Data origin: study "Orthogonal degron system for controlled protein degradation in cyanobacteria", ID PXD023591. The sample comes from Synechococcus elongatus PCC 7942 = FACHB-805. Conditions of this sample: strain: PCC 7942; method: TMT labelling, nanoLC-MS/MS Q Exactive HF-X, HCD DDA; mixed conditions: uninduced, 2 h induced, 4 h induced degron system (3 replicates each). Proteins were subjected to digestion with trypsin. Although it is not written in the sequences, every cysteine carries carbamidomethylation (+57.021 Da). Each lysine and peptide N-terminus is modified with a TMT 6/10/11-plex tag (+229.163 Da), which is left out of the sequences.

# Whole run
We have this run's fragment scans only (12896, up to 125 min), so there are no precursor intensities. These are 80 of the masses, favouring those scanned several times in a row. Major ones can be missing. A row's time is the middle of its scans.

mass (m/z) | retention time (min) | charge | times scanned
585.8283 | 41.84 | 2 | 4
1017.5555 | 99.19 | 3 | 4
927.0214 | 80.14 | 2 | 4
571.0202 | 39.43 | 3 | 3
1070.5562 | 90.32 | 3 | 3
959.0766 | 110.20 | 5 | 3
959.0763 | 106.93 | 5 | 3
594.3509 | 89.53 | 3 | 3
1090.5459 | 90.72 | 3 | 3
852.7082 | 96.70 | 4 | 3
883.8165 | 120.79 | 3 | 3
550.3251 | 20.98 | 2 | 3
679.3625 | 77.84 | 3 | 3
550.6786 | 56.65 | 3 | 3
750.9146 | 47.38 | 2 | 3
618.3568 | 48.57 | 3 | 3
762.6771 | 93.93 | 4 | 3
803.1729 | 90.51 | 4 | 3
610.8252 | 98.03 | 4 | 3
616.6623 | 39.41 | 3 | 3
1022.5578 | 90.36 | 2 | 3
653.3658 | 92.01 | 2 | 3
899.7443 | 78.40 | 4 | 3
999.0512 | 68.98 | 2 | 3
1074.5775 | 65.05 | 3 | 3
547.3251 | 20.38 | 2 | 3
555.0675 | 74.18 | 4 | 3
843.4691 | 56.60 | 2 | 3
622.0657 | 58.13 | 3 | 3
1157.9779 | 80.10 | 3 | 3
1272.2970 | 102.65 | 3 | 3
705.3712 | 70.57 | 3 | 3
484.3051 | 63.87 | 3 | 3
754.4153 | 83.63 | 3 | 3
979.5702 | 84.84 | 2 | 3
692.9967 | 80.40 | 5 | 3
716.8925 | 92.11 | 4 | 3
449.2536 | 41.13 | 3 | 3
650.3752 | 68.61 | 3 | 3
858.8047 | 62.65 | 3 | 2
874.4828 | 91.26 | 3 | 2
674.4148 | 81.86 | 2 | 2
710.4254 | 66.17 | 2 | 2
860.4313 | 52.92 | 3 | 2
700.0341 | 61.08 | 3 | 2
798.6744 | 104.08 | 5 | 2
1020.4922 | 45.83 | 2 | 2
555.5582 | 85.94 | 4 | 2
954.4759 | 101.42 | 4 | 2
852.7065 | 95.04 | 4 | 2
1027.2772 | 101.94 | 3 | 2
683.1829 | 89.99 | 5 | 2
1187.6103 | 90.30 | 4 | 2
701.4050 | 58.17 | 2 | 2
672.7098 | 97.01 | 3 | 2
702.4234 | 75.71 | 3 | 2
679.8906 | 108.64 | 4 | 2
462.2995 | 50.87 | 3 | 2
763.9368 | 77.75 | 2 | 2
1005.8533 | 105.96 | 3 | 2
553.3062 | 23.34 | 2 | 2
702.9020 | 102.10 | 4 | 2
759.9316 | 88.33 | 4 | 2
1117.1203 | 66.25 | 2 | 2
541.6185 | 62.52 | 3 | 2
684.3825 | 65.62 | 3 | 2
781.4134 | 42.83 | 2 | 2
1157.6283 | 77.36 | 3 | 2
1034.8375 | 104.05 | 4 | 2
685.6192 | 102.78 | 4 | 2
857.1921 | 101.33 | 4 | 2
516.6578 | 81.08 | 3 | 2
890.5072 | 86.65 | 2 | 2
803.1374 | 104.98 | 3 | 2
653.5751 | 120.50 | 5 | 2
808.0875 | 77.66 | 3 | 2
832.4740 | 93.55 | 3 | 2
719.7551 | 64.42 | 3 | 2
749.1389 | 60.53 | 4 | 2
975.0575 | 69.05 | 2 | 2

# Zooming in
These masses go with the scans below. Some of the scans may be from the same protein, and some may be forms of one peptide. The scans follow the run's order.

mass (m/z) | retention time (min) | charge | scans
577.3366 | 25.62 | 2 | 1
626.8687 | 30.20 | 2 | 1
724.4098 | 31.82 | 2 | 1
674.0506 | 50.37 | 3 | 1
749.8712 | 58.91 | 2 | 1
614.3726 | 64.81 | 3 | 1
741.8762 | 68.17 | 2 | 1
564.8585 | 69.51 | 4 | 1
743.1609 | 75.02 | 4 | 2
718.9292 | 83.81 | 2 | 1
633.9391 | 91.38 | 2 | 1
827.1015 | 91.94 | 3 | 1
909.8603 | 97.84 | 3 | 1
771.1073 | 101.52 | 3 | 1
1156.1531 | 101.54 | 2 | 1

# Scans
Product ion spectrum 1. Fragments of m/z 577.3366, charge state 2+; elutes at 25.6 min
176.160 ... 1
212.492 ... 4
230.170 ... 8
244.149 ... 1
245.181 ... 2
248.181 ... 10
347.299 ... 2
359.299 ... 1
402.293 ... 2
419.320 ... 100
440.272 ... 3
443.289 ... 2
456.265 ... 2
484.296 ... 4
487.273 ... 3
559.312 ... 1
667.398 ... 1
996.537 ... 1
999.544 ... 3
Top candidate: AADYGAK (60%) / something unlisted (40%)
Protein: Proline--tRNA ligase (proS, Q31LT0), if the peptide is right
Peak labels: intact tag = 230.17, b3 = 487.27, y4 = 667.40

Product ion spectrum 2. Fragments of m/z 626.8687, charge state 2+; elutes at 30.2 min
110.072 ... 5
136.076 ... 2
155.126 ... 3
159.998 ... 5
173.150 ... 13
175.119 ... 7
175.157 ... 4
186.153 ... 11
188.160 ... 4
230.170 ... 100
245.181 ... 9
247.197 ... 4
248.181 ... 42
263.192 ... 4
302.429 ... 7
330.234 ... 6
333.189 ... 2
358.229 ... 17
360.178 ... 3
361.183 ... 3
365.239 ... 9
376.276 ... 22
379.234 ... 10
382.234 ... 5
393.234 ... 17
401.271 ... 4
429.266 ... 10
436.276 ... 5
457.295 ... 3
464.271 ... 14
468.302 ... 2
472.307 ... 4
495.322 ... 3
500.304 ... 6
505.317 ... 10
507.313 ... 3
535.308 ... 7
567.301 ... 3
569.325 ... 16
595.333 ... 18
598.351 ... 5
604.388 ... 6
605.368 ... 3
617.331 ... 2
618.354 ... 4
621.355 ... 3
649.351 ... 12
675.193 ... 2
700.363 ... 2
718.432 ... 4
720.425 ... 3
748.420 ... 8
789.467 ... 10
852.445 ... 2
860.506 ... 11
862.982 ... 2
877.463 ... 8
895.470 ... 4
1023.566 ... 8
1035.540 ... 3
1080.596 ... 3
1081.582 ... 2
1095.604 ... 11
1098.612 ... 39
Top candidate: YAANVEK (99%)
Protein: Proline--tRNA ligase (proS, Q31LT0)
Peak labels: imm. Y = 136.08, intact tag = 230.17, a1 = 365.24, y1 = 376.28, b1 = 393.23, a2 = 436.28, b2 = 464.27, y2 = 505.32, a3 = 507.31, b3 = 535.31, y3 = 604.39, precursor-NH3(2+) = 618.35, a4 = 621.36, b4 = 649.35, y4 = 718.43, a5 = 720.43, b5 = 748.42, y5 = 789.47, y6 = 860.51, b6 = 877.46

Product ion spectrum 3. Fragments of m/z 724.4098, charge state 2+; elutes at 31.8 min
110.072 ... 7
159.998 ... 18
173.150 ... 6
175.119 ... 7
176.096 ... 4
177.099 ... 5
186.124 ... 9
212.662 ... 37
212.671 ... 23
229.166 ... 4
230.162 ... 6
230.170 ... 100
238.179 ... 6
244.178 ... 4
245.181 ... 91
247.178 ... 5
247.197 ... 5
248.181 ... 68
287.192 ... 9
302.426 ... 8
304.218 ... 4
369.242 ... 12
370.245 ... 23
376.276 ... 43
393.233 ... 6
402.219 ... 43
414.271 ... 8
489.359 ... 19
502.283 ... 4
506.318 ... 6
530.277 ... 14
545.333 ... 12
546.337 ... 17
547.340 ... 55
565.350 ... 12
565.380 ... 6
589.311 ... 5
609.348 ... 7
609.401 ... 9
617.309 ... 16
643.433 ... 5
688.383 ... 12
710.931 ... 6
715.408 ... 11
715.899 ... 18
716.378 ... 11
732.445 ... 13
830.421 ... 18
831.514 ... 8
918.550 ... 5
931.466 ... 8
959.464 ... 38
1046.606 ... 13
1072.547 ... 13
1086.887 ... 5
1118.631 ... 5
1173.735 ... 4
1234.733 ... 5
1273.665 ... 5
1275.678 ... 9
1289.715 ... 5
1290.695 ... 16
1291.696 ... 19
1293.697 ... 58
Top candidate: GDQSVNEIK (99%)
Protein: Proline--tRNA ligase (proS, Q31LT0)
Peak labels: intact tag = 230.17, b1 = 287.19, y1 = 376.28, b2 = 402.22, y2 = 489.36, a3 = 502.28, b3 = 530.28, a4 = 589.31, b4 = 617.31, a5 = 688.38, precursor-H2O(2+) = 715.41, precursor-NH3(2+) = 715.90, b5 = 716.38, y4 = 732.45, b6 = 830.42, y5 = 831.51, y6 = 918.55, a7 = 931.47, b7 = 959.46, y7 = 1046.61, b8 = 1072.55

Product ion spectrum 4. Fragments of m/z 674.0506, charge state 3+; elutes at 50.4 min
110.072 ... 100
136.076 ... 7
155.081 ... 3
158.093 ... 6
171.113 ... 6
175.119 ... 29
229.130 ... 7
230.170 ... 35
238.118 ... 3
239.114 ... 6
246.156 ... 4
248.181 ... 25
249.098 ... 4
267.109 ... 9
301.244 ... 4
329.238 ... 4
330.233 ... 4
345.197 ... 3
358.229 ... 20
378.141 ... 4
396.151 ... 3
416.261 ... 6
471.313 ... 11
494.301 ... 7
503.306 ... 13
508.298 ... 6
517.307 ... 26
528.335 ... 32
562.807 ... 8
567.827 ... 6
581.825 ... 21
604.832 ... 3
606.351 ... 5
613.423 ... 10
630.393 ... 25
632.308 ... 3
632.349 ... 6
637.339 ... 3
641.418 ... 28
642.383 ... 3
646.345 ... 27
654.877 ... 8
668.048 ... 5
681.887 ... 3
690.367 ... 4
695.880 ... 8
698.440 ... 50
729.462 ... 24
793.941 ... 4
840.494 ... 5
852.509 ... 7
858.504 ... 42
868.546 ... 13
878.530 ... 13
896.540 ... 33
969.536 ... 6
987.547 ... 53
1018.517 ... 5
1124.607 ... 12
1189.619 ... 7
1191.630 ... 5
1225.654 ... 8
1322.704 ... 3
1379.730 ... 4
Top candidate: QLGLGPTHEEVITAVAR (99%)
Protein: Proline--tRNA ligase (proS, Q31LT0)
Peak labels: imm. H = 110.07, internal-GP = 155.08, y1-NH3 = 158.09, internal-LG = 171.11, y1 = 175.12, y2-NH3 = 229.13, intact tag = 230.17, internal-TH = 239.11, y2 = 246.16, internal-HE-H2O = 249.10, internal-HE = 267.11, a1 = 330.23, b1 = 358.23, internal-HEE-H2O = 378.14, internal-HEE = 396.15, y4 = 416.26, b2 = 471.31, b8-H2O(2+) = 508.30, y5 = 517.31, b3 = 528.34, y10(2+) = 562.81, b9(2+) = 581.83, a4 = 613.42, y6 = 630.39, b10-H2O(2+) = 637.34, b4 = 641.42, b10(2+) = 646.35, precursor-H2O(3+) = 668.05, y13(2+) = 690.37, b11(2+) = 695.88, b5 = 698.44, y7 = 729.46, b13-H2O(2+) = 793.94, y8-H2O = 840.49, y8 = 858.50, a7 = 868.55, b7-H2O = 878.53, b7 = 896.54, y9-H2O = 969.54, y9 = 987.55, y10 = 1124.61, y11 = 1225.65, y12 = 1322.70, y13 = 1379.73

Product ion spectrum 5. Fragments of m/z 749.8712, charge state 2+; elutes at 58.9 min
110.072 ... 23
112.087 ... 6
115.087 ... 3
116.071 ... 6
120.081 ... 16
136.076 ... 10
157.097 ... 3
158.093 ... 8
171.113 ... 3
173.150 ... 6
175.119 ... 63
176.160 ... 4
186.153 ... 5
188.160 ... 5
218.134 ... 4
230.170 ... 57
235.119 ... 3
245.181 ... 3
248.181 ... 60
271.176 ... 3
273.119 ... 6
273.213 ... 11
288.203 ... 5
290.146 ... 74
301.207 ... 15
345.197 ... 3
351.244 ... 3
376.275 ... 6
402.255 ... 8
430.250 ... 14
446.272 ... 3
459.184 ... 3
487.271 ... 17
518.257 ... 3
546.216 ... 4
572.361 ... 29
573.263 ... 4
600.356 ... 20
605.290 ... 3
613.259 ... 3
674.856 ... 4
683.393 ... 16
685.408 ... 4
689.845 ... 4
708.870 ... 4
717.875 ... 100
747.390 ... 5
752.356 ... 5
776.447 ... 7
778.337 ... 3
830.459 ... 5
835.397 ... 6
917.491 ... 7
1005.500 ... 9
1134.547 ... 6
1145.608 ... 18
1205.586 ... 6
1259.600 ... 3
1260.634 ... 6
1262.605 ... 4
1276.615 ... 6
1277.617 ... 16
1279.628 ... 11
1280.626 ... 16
Top candidate: AEGIM[+15.9949]FSLDDR (99%)
Protein: Proline--tRNA ligase (proS, Q31LT0)
Peak labels: imm. R-NH3 = 112.09, imm. F = 120.08, y1-NH3 = 158.09, y1 = 175.12, intact tag = 230.17, y2-NH3 = 273.12, a1 = 273.21, y2 = 290.15, b1 = 301.21, a2 = 402.26, b2 = 430.25, b3 = 487.27, y4 = 518.26, a4 = 572.36, b4 = 600.36, y5 = 605.29, b5-CH4SO = 683.39, precursor-CH4SO(2+) = 717.88, b5 = 747.39, y6 = 752.36, b6-CH4SO = 830.46, y7-CH4SO = 835.40, b7-CH4SO = 917.49, y9-CH4SO = 1005.50, y10-CH4SO = 1134.55, b9-CH4SO = 1145.61, b10-CH4SO = 1260.63

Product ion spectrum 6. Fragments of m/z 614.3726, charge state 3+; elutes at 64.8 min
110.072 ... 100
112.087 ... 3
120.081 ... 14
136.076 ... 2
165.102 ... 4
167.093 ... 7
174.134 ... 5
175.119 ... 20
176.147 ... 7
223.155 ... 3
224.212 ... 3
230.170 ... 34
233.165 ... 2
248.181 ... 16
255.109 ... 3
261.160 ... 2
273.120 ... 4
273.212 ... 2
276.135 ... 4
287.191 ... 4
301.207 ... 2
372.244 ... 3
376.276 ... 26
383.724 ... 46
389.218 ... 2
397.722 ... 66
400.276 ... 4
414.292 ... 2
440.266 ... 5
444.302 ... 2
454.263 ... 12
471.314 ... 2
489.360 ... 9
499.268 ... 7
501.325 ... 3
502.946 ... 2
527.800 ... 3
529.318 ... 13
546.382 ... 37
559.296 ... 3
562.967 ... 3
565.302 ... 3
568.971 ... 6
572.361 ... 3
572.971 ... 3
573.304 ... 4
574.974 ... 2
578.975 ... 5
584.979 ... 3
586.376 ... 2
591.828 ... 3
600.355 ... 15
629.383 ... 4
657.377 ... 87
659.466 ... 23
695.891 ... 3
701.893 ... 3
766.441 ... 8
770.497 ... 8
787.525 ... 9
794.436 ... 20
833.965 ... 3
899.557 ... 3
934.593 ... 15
Top candidate: GIEAGHIFQLGLK (99%)
Protein: Proline--tRNA ligase (proS, Q31LT0)
Peak labels: imm. H = 110.07, imm. F = 120.08, intact tag = 230.17, internal-IF-CO = 233.17, internal-IF = 261.16, internal-FQ = 276.14, b1 = 287.19, y1 = 376.28, internal-IFQ = 389.22, b6(2+) = 397.72, b2 = 400.28, b7(2+) = 454.26, y2 = 489.36, a3 = 501.33, b8(2+) = 527.80, b3 = 529.32, y3 = 546.38, a4 = 572.36, b9(2+) = 591.83, b4 = 600.36, a5 = 629.38, b5 = 657.38, y4 = 659.47, a6 = 766.44, y5-NH3 = 770.50, y5 = 787.53, b6 = 794.44, y6 = 934.59

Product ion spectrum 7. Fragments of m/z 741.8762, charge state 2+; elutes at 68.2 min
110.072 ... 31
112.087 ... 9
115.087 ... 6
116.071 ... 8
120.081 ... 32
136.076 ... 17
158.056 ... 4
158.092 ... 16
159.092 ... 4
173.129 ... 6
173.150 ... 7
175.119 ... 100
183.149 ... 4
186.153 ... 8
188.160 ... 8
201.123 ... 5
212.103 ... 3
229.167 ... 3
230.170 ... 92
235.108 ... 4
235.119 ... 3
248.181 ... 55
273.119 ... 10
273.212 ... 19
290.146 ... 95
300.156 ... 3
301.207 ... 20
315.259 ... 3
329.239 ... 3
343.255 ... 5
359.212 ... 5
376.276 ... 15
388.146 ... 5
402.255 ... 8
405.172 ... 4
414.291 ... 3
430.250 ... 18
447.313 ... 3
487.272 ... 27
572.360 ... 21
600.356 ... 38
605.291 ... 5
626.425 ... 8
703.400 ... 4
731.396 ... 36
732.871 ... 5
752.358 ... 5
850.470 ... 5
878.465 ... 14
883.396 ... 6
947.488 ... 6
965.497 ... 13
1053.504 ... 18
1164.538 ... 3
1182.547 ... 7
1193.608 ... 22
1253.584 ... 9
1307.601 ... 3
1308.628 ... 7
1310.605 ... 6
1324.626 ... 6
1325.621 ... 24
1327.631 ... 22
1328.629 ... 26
Relative to scan 5, this peptide measures about 15.99 Da lighter. Shared peaks include that scan's b1, b2, b3, b4, y1, y2, y5 and y6. Shifted by that mass: that scan's b5 to 731.40.
Top candidate: AEGIMFSLDDR (99%)
Protein: Proline--tRNA ligase (proS, Q31LT0)
Peak labels: imm. R-NH3 = 112.09, imm. F = 120.08, y1-NH3 = 158.09, internal-SL-CO = 173.13, y1 = 175.12, internal-SL = 201.12, intact tag = 230.17, internal-FS = 235.11, y2-NH3 = 273.12, a1 = 273.21, y2 = 290.15, internal-EGI = 300.16, b1 = 301.21, y3-NH3 = 388.15, a2 = 402.26, y3 = 405.17, b2 = 430.25, b3 = 487.27, a4 = 572.36, b4 = 600.36, y5 = 605.29, a5 = 703.40, b5 = 731.40, precursor-H2O(2+) = 732.87, y6 = 752.36, a6 = 850.47, b6 = 878.47, y7 = 883.40, b7-H2O = 947.49, b7 = 965.50, y9 = 1053.50, y10-H2O = 1164.54, y10 = 1182.55, b9 = 1193.61, b10 = 1308.63

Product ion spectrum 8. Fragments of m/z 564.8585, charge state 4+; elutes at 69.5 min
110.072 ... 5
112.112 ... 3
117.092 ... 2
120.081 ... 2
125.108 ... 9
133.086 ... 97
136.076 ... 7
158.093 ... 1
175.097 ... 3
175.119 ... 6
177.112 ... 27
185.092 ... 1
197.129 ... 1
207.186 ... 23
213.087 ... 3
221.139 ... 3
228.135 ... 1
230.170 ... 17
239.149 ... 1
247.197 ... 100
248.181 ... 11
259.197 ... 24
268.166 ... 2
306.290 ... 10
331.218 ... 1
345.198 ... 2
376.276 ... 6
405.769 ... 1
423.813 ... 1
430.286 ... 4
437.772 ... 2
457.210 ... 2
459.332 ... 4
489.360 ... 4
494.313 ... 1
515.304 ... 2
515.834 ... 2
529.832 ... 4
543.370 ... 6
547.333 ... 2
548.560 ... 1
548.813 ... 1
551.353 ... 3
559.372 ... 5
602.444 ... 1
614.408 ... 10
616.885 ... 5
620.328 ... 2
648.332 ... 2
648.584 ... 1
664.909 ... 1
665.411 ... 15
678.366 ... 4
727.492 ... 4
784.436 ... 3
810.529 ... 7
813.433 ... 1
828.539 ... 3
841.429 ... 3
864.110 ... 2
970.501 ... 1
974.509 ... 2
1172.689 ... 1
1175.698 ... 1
Top candidate: TVIALTVPDAEALKK (90%)
Protein: Proline--tRNA ligase (proS, Q31LT0)
Peak labels: intact tag = 230.17, b1 = 331.22, y1 = 376.28, y3(2+) = 423.81, b2 = 430.29, y4(2+) = 459.33, b3 = 543.37, y6(2+) = 559.37, b4 = 614.41, y7(2+) = 616.89, y8(2+) = 665.41, b5 = 727.49, b6-H2O = 810.53, b6 = 828.54

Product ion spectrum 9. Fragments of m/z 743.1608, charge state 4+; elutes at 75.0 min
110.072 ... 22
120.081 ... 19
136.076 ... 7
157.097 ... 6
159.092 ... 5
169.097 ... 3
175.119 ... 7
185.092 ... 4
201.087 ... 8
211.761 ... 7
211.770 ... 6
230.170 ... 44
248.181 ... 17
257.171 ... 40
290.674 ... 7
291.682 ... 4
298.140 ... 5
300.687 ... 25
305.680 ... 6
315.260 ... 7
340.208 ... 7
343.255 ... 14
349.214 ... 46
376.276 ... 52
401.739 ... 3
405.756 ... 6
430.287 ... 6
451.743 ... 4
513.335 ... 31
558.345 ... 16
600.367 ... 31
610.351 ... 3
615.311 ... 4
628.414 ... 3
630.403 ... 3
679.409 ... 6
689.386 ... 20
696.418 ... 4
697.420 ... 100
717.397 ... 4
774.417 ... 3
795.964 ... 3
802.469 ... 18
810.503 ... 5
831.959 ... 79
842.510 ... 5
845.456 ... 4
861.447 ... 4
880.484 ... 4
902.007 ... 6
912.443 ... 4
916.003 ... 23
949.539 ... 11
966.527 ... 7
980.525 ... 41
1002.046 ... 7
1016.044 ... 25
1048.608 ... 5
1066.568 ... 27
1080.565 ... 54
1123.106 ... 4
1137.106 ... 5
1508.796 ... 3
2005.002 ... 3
Top candidate: LSQMLFVTLREDPAEAEIPSHK (99%)
Protein: Proline--tRNA ligase (proS, Q31LT0)
Peak labels: imm. H = 110.07, imm. F = 120.08, internal-PS-CO = 157.10, internal-PA = 169.10, internal-PS = 185.09, internal-AE = 201.09, intact tag = 230.17, y2(2+) = 257.17, y3-H2O(2+) = 291.68, internal-PAE = 298.14, y3(2+) = 300.69, a1 = 315.26, y4-H2O(2+) = 340.21, b1 = 343.26, y4(2+) = 349.21, y1 = 376.28, y5(2+) = 405.76, b2 = 430.29, y2 = 513.34, b3 = 558.35, y3 = 600.37, y4-H2O = 679.41, b4 = 689.39, y4 = 697.42, b5 = 802.47, y5 = 810.50, b12(2+) = 831.96, b13(2+) = 880.48, b14(2+) = 916.00, b6 = 949.54, b15(2+) = 980.53, y16-H2O(2+) = 1002.05, b16(2+) = 1016.04, b7 = 1048.61, b17(2+) = 1080.57, b18(2+) = 1137.11

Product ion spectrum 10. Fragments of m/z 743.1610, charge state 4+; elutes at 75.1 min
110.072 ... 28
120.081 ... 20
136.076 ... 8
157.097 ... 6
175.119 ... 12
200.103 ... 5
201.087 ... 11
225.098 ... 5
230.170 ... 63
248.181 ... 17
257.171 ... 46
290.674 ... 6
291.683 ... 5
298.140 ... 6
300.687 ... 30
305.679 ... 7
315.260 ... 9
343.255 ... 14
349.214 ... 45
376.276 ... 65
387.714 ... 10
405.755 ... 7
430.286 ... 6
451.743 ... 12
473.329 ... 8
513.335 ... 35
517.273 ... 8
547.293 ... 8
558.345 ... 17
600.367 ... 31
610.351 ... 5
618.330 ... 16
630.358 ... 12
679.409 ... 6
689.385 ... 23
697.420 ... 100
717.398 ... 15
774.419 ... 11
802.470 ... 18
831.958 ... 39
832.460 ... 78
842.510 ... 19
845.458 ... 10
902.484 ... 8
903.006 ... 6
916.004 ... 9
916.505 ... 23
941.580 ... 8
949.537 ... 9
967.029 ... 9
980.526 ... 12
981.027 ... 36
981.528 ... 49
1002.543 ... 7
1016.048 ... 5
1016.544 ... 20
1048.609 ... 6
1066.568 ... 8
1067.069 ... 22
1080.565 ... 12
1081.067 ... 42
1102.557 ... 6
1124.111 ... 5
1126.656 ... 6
Same precursor as scan 9 and at about the same time. Shared peaks include scan 9's y1, y2, y2(2+), y3, y3(2+), y4, y4(2+) and y5(2+).
Top candidate: LSQMLFVTLREDPAEAEIPSHK (99%)
Protein: Proline--tRNA ligase (proS, Q31LT0)
Peak labels: imm. H = 110.07, imm. F = 120.08, internal-AE = 201.09, internal-SH = 225.10, intact tag = 230.17, y2(2+) = 257.17, y3-H2O(2+) = 291.68, internal-PAE = 298.14, y3(2+) = 300.69, a1 = 315.26, b1 = 343.26, y4(2+) = 349.21, y1 = 376.28, y5(2+) = 405.76, b2 = 430.29, y2 = 513.34, b3 = 558.35, y3 = 600.37, y4-H2O = 679.41, b4 = 689.39, y4 = 697.42, b5 = 802.47, b12(2+) = 831.96, y14-NH3(2+) = 902.48, b14(2+) = 916.00, b6 = 949.54, b15(2+) = 980.53, y16-NH3(2+) = 1002.54, b16(2+) = 1016.05, b7 = 1048.61, b17(2+) = 1080.57

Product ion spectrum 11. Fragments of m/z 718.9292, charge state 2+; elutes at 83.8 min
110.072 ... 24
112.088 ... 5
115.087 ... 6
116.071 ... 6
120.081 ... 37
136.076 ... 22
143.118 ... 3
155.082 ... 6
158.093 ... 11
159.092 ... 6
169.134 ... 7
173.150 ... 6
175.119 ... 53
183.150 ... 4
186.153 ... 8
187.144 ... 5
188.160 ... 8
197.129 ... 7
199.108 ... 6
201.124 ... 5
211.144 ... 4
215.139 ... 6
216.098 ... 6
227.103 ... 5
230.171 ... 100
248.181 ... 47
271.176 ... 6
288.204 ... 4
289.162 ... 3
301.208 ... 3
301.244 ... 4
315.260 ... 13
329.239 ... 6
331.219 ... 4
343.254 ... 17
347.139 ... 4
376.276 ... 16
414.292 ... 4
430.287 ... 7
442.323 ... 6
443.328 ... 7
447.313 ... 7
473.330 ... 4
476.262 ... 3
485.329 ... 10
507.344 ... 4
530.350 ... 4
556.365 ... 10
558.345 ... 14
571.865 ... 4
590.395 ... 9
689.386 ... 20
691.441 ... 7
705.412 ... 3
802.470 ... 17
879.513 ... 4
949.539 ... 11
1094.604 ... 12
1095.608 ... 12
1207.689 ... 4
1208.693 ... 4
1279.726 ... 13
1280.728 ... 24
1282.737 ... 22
Against scan 9, the neutral mass is about 1532.77 Da lighter. The peaks in common include scan 9's b1, b2, b3, b4, b5 and b6.
Top candidate: LSQMLFVTLR (99%)
Protein: Proline--tRNA ligase (proS, Q31LT0)
Peak labels: imm. R-NH3 = 112.09, imm. F = 120.08, y1-NH3 = 158.09, y1 = 175.12, intact tag = 230.17, y2-NH3 = 271.18, y2 = 288.20, a1 = 315.26, b1 = 343.25, internal-SQM = 347.14, b2 = 430.29, a3 = 530.35, b3 = 558.35, b4 = 689.39, b5 = 802.47, y7 = 879.51, b6 = 949.54, y9 = 1094.60, y9 M+1 = 1095.61

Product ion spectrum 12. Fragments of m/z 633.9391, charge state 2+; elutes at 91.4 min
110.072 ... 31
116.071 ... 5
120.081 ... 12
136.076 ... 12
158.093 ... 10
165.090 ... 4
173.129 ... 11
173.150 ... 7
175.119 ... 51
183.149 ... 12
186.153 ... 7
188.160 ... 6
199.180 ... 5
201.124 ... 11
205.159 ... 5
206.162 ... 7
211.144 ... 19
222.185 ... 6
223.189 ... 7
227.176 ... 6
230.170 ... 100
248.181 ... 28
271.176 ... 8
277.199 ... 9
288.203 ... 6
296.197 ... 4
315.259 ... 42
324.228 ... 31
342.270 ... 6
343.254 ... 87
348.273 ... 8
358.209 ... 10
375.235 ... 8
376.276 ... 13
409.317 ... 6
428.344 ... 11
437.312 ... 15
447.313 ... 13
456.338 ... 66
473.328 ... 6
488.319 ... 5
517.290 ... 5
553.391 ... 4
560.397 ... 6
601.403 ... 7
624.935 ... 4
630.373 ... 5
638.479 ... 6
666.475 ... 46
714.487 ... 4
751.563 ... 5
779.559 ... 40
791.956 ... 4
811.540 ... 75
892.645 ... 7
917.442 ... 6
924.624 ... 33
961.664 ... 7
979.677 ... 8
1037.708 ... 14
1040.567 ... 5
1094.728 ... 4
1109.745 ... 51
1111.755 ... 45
Top candidate: LLPILISIR (99%)
Protein: Proline--tRNA ligase (proS, Q31LT0)
Peak labels: y1-NH3 = 158.09, internal-IS-CO = 173.13, y1 = 175.12, internal-LP-CO = 183.15, internal-IL-CO = 199.18, internal-IS = 201.12, internal-LP = 211.14, internal-IL = 227.18, intact tag = 230.17, y2-NH3 = 271.18, y2 = 288.20, a1 = 315.26, internal-LPI = 324.23, b1 = 343.25, y3-NH3 = 358.21, y3 = 375.24, a2 = 428.34, internal-LPIL = 437.31, b2 = 456.34, y4 = 488.32, b3 = 553.39, y5 = 601.40, precursor-H2O(2+) = 624.94, a4 = 638.48, b4 = 666.48, y6 = 714.49, a5 = 751.56, b5 = 779.56, y7 = 811.54, b6 = 892.65, y8 = 924.62, b7-H2O = 961.66, b7 = 979.68

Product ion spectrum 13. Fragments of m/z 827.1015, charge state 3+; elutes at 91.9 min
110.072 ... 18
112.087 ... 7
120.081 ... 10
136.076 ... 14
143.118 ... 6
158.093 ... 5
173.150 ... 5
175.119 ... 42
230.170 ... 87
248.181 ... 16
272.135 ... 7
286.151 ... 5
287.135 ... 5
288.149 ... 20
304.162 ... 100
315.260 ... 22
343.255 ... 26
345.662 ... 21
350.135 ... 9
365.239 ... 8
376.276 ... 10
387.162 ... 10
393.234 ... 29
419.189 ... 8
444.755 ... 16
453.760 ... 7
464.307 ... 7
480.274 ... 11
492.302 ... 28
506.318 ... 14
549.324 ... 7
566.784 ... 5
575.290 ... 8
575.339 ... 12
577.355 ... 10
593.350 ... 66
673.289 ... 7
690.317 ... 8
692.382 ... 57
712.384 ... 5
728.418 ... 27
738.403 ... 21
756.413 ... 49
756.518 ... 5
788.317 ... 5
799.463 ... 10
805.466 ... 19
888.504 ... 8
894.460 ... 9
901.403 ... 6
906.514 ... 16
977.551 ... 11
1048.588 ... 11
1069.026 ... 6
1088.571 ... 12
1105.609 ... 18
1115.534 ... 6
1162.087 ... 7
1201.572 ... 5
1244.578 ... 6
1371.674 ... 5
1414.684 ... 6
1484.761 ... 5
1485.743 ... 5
Top candidate: IYADLTAAGIETLLDDRDER (99%)
Protein: Proline--tRNA ligase (proS, Q31LT0)
Peak labels: imm. R-NH3 = 112.09, imm. Y = 136.08, y1-NH3 = 158.09, y1 = 175.12, intact tag = 230.17, internal-DR = 272.14, y2-H2O = 286.15, y2-NH3 = 287.14, y4(2+) = 288.15, y2 = 304.16, a1 = 315.26, b1 = 343.26, y5(2+) = 345.66, internal-YAD = 350.14, internal-DDR = 387.16, y3 = 419.19, b2 = 506.32, y9(2+) = 566.78, y4 = 575.29, b3 = 577.36, y5-NH3 = 673.29, y5 = 690.32, b4 = 692.38, y6-NH3 = 788.32, b5 = 805.47, b6-H2O = 888.50, y16(2+) = 894.46, y7-NH3 = 901.40, b6 = 906.51, b7 = 977.55, b8 = 1048.59, y19(2+) = 1069.03, b18(2+) = 1088.57, b9 = 1105.61, y9-NH3 = 1115.53, y10-NH3 = 1244.58, y12-NH3 = 1414.68

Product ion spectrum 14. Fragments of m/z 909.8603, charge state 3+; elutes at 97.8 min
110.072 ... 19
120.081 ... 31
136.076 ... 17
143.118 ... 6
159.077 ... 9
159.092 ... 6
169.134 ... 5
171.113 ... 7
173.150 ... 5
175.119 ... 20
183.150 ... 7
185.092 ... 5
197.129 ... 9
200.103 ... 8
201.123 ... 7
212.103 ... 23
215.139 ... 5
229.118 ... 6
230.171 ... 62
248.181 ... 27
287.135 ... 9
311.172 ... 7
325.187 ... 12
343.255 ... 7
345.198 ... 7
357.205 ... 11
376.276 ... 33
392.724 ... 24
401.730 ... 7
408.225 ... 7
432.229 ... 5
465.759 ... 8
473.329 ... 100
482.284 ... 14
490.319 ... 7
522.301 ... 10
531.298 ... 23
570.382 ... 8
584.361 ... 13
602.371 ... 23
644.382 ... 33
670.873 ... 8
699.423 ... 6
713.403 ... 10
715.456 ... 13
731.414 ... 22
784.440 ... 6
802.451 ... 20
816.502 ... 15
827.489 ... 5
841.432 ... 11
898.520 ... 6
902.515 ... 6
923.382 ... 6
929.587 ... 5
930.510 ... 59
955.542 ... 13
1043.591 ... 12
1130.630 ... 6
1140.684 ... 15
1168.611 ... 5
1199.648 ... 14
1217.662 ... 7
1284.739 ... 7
Top candidate: DSVISAQISSLLGSPNLTIEPK (99%)
Protein: ABC transport system substrate-binding protein (Synpcc7942_0351, Q31RD6)
Peak labels: internal-LG-CO = 143.12, internal-SA = 159.08, internal-LG = 171.11, internal-SP = 185.09, internal-LT-H2O = 197.13, internal-AQ = 200.10, internal-IS = 201.12, internal-PN = 212.10, internal-LT = 215.14, intact tag = 230.17, internal-SAQ = 287.14, internal-PNL = 325.19, b1 = 345.20, y1 = 376.28, b2 = 432.23, y2 = 473.33, b3 = 531.30, y3-H2O = 584.36, y3 = 602.37, b4 = 644.38, b5-H2O = 713.40, y4 = 715.46, b5 = 731.41, b6-H2O = 784.44, b6 = 802.45, y5 = 816.50, a7 = 902.52, y6 = 929.59, b7 = 930.51, b8 = 1043.59, b9 = 1130.63, y8 = 1140.68, b10-H2O = 1199.65, b10 = 1217.66, y10 = 1284.74

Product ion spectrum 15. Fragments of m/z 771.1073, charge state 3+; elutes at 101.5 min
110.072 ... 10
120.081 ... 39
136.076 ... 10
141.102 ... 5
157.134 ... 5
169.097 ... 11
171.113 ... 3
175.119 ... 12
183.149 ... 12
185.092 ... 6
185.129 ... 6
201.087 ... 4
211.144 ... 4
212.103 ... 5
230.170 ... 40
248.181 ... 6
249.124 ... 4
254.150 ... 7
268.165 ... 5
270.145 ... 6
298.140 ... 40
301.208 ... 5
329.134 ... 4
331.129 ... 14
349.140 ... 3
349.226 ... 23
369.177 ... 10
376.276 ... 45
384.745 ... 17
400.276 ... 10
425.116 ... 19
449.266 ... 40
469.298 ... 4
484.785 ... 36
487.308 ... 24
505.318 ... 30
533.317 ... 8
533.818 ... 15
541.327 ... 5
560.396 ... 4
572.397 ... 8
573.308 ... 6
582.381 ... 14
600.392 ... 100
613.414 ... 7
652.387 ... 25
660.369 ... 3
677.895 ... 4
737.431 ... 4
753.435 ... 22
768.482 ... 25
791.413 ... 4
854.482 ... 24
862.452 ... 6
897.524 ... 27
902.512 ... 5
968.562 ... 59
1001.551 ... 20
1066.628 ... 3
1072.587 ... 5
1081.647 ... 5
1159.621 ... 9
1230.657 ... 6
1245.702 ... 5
Top candidate: AVSLPAEAIASAFTTFEK (99%)
Protein: Proline--tRNA ligase (proS, Q31LT0)
Peak labels: imm. F = 120.08, internal-PA-CO = 141.10, internal-AI-CO = 157.13, internal-PA = 169.10, internal-LP-CO = 183.15, internal-AI = 185.13, internal-AE = 201.09, internal-LP = 211.14, intact tag = 230.17, internal-FT = 249.12, internal-PAE = 298.14, b1 = 301.21, internal-PAEA = 369.18, y1 = 376.28, b2 = 400.28, b3-H2O = 469.30, b3 = 487.31, y2 = 505.32, a4 = 572.40, b4-H2O = 582.38, b4 = 600.39, y3 = 652.39, y4 = 753.44, b6 = 768.48, y5 = 854.48, b7 = 897.52, b8 = 968.56, y6 = 1001.55, y7 = 1072.59, b9 = 1081.65, y8 = 1159.62, y9 = 1230.66

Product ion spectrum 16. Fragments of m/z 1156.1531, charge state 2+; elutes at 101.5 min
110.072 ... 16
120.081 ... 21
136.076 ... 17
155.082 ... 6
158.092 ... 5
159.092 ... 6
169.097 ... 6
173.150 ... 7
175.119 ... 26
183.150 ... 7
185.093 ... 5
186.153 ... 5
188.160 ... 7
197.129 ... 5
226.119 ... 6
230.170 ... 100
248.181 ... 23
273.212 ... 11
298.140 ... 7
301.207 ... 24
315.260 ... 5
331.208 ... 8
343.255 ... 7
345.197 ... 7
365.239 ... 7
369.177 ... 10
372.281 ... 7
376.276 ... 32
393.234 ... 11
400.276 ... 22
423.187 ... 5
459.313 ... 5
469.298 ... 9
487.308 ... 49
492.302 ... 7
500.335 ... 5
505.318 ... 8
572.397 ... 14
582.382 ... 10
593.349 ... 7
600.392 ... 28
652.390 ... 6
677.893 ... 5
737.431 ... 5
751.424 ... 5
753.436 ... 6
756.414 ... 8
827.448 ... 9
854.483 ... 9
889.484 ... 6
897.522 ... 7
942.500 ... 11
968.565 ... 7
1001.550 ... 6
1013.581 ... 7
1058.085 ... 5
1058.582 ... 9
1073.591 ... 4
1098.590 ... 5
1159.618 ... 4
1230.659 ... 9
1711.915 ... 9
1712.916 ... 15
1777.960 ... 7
The same neutral mass as scan 15, at another charge and at about the same time. Shared peaks include scan 15's y1, y2, y3, y4, y5, y6, y8 and y9.
Top candidate: AVSLPAEAIASAFTTFEK (99%)
Protein: Proline--tRNA ligase (proS, Q31LT0)
Peak labels: imm. F = 120.08, intact tag = 230.17, a1 = 273.21, internal-PAE = 298.14, b1 = 301.21, internal-PAEA = 369.18, a2 = 372.28, y1 = 376.28, b2 = 400.28, a3 = 459.31, b3-H2O = 469.30, b3 = 487.31, y2 = 505.32, a4 = 572.40, b4-H2O = 582.38, b4 = 600.39, y3 = 652.39, y4 = 753.44, y5 = 854.48, b7 = 897.52, b8 = 968.57, y6 = 1001.55, y8 = 1159.62, y9 = 1230.66, y14 = 1711.92, y14 M+1 = 1712.92

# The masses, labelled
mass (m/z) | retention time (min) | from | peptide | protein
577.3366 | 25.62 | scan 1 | AADYGAK (uncertain) | proS, if the peptide is right
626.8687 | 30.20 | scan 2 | YAANVEK | proS
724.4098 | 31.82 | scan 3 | GDQSVNEIK | proS
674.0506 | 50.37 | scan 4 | QLGLGPTHEEVITAVAR | proS
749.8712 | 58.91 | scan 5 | AEGIM[+15.9949]FSLDDR | proS
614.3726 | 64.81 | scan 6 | GIEAGHIFQLGLK | proS
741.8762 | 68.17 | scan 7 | AEGIMFSLDDR | proS
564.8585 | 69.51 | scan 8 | TVIALTVPDAEALKK | proS
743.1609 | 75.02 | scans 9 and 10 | LSQMLFVTLREDPAEAEIPSHK | proS
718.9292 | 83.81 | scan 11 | LSQMLFVTLR | proS
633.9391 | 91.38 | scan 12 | LLPILISIR | proS
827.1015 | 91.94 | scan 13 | IYADLTAAGIETLLDDRDER | proS
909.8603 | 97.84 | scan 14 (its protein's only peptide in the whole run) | DSVISAQISSLLGSPNLTIEPK | ABC transport system substrate-binding protein (Q31RD6) (rests on one peptide)
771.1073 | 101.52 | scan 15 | AVSLPAEAIASAFTTFEK | proS
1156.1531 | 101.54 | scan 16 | AVSLPAEAIASAFTTFEK | proS

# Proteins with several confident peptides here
- Scans 2, 3, 4, 5, 6, 7, 8, 9, 10, 11, 12, 13, 15 and 16: 11 peptides of Proline--tRNA ligase (proS, Q31LT0). These scans cover residues 3-24, 92-102, 106-122, 232-256, 294-311, 327-341, 435-447 and 522-541 of its 600 residues. Scan 1 may belong here too.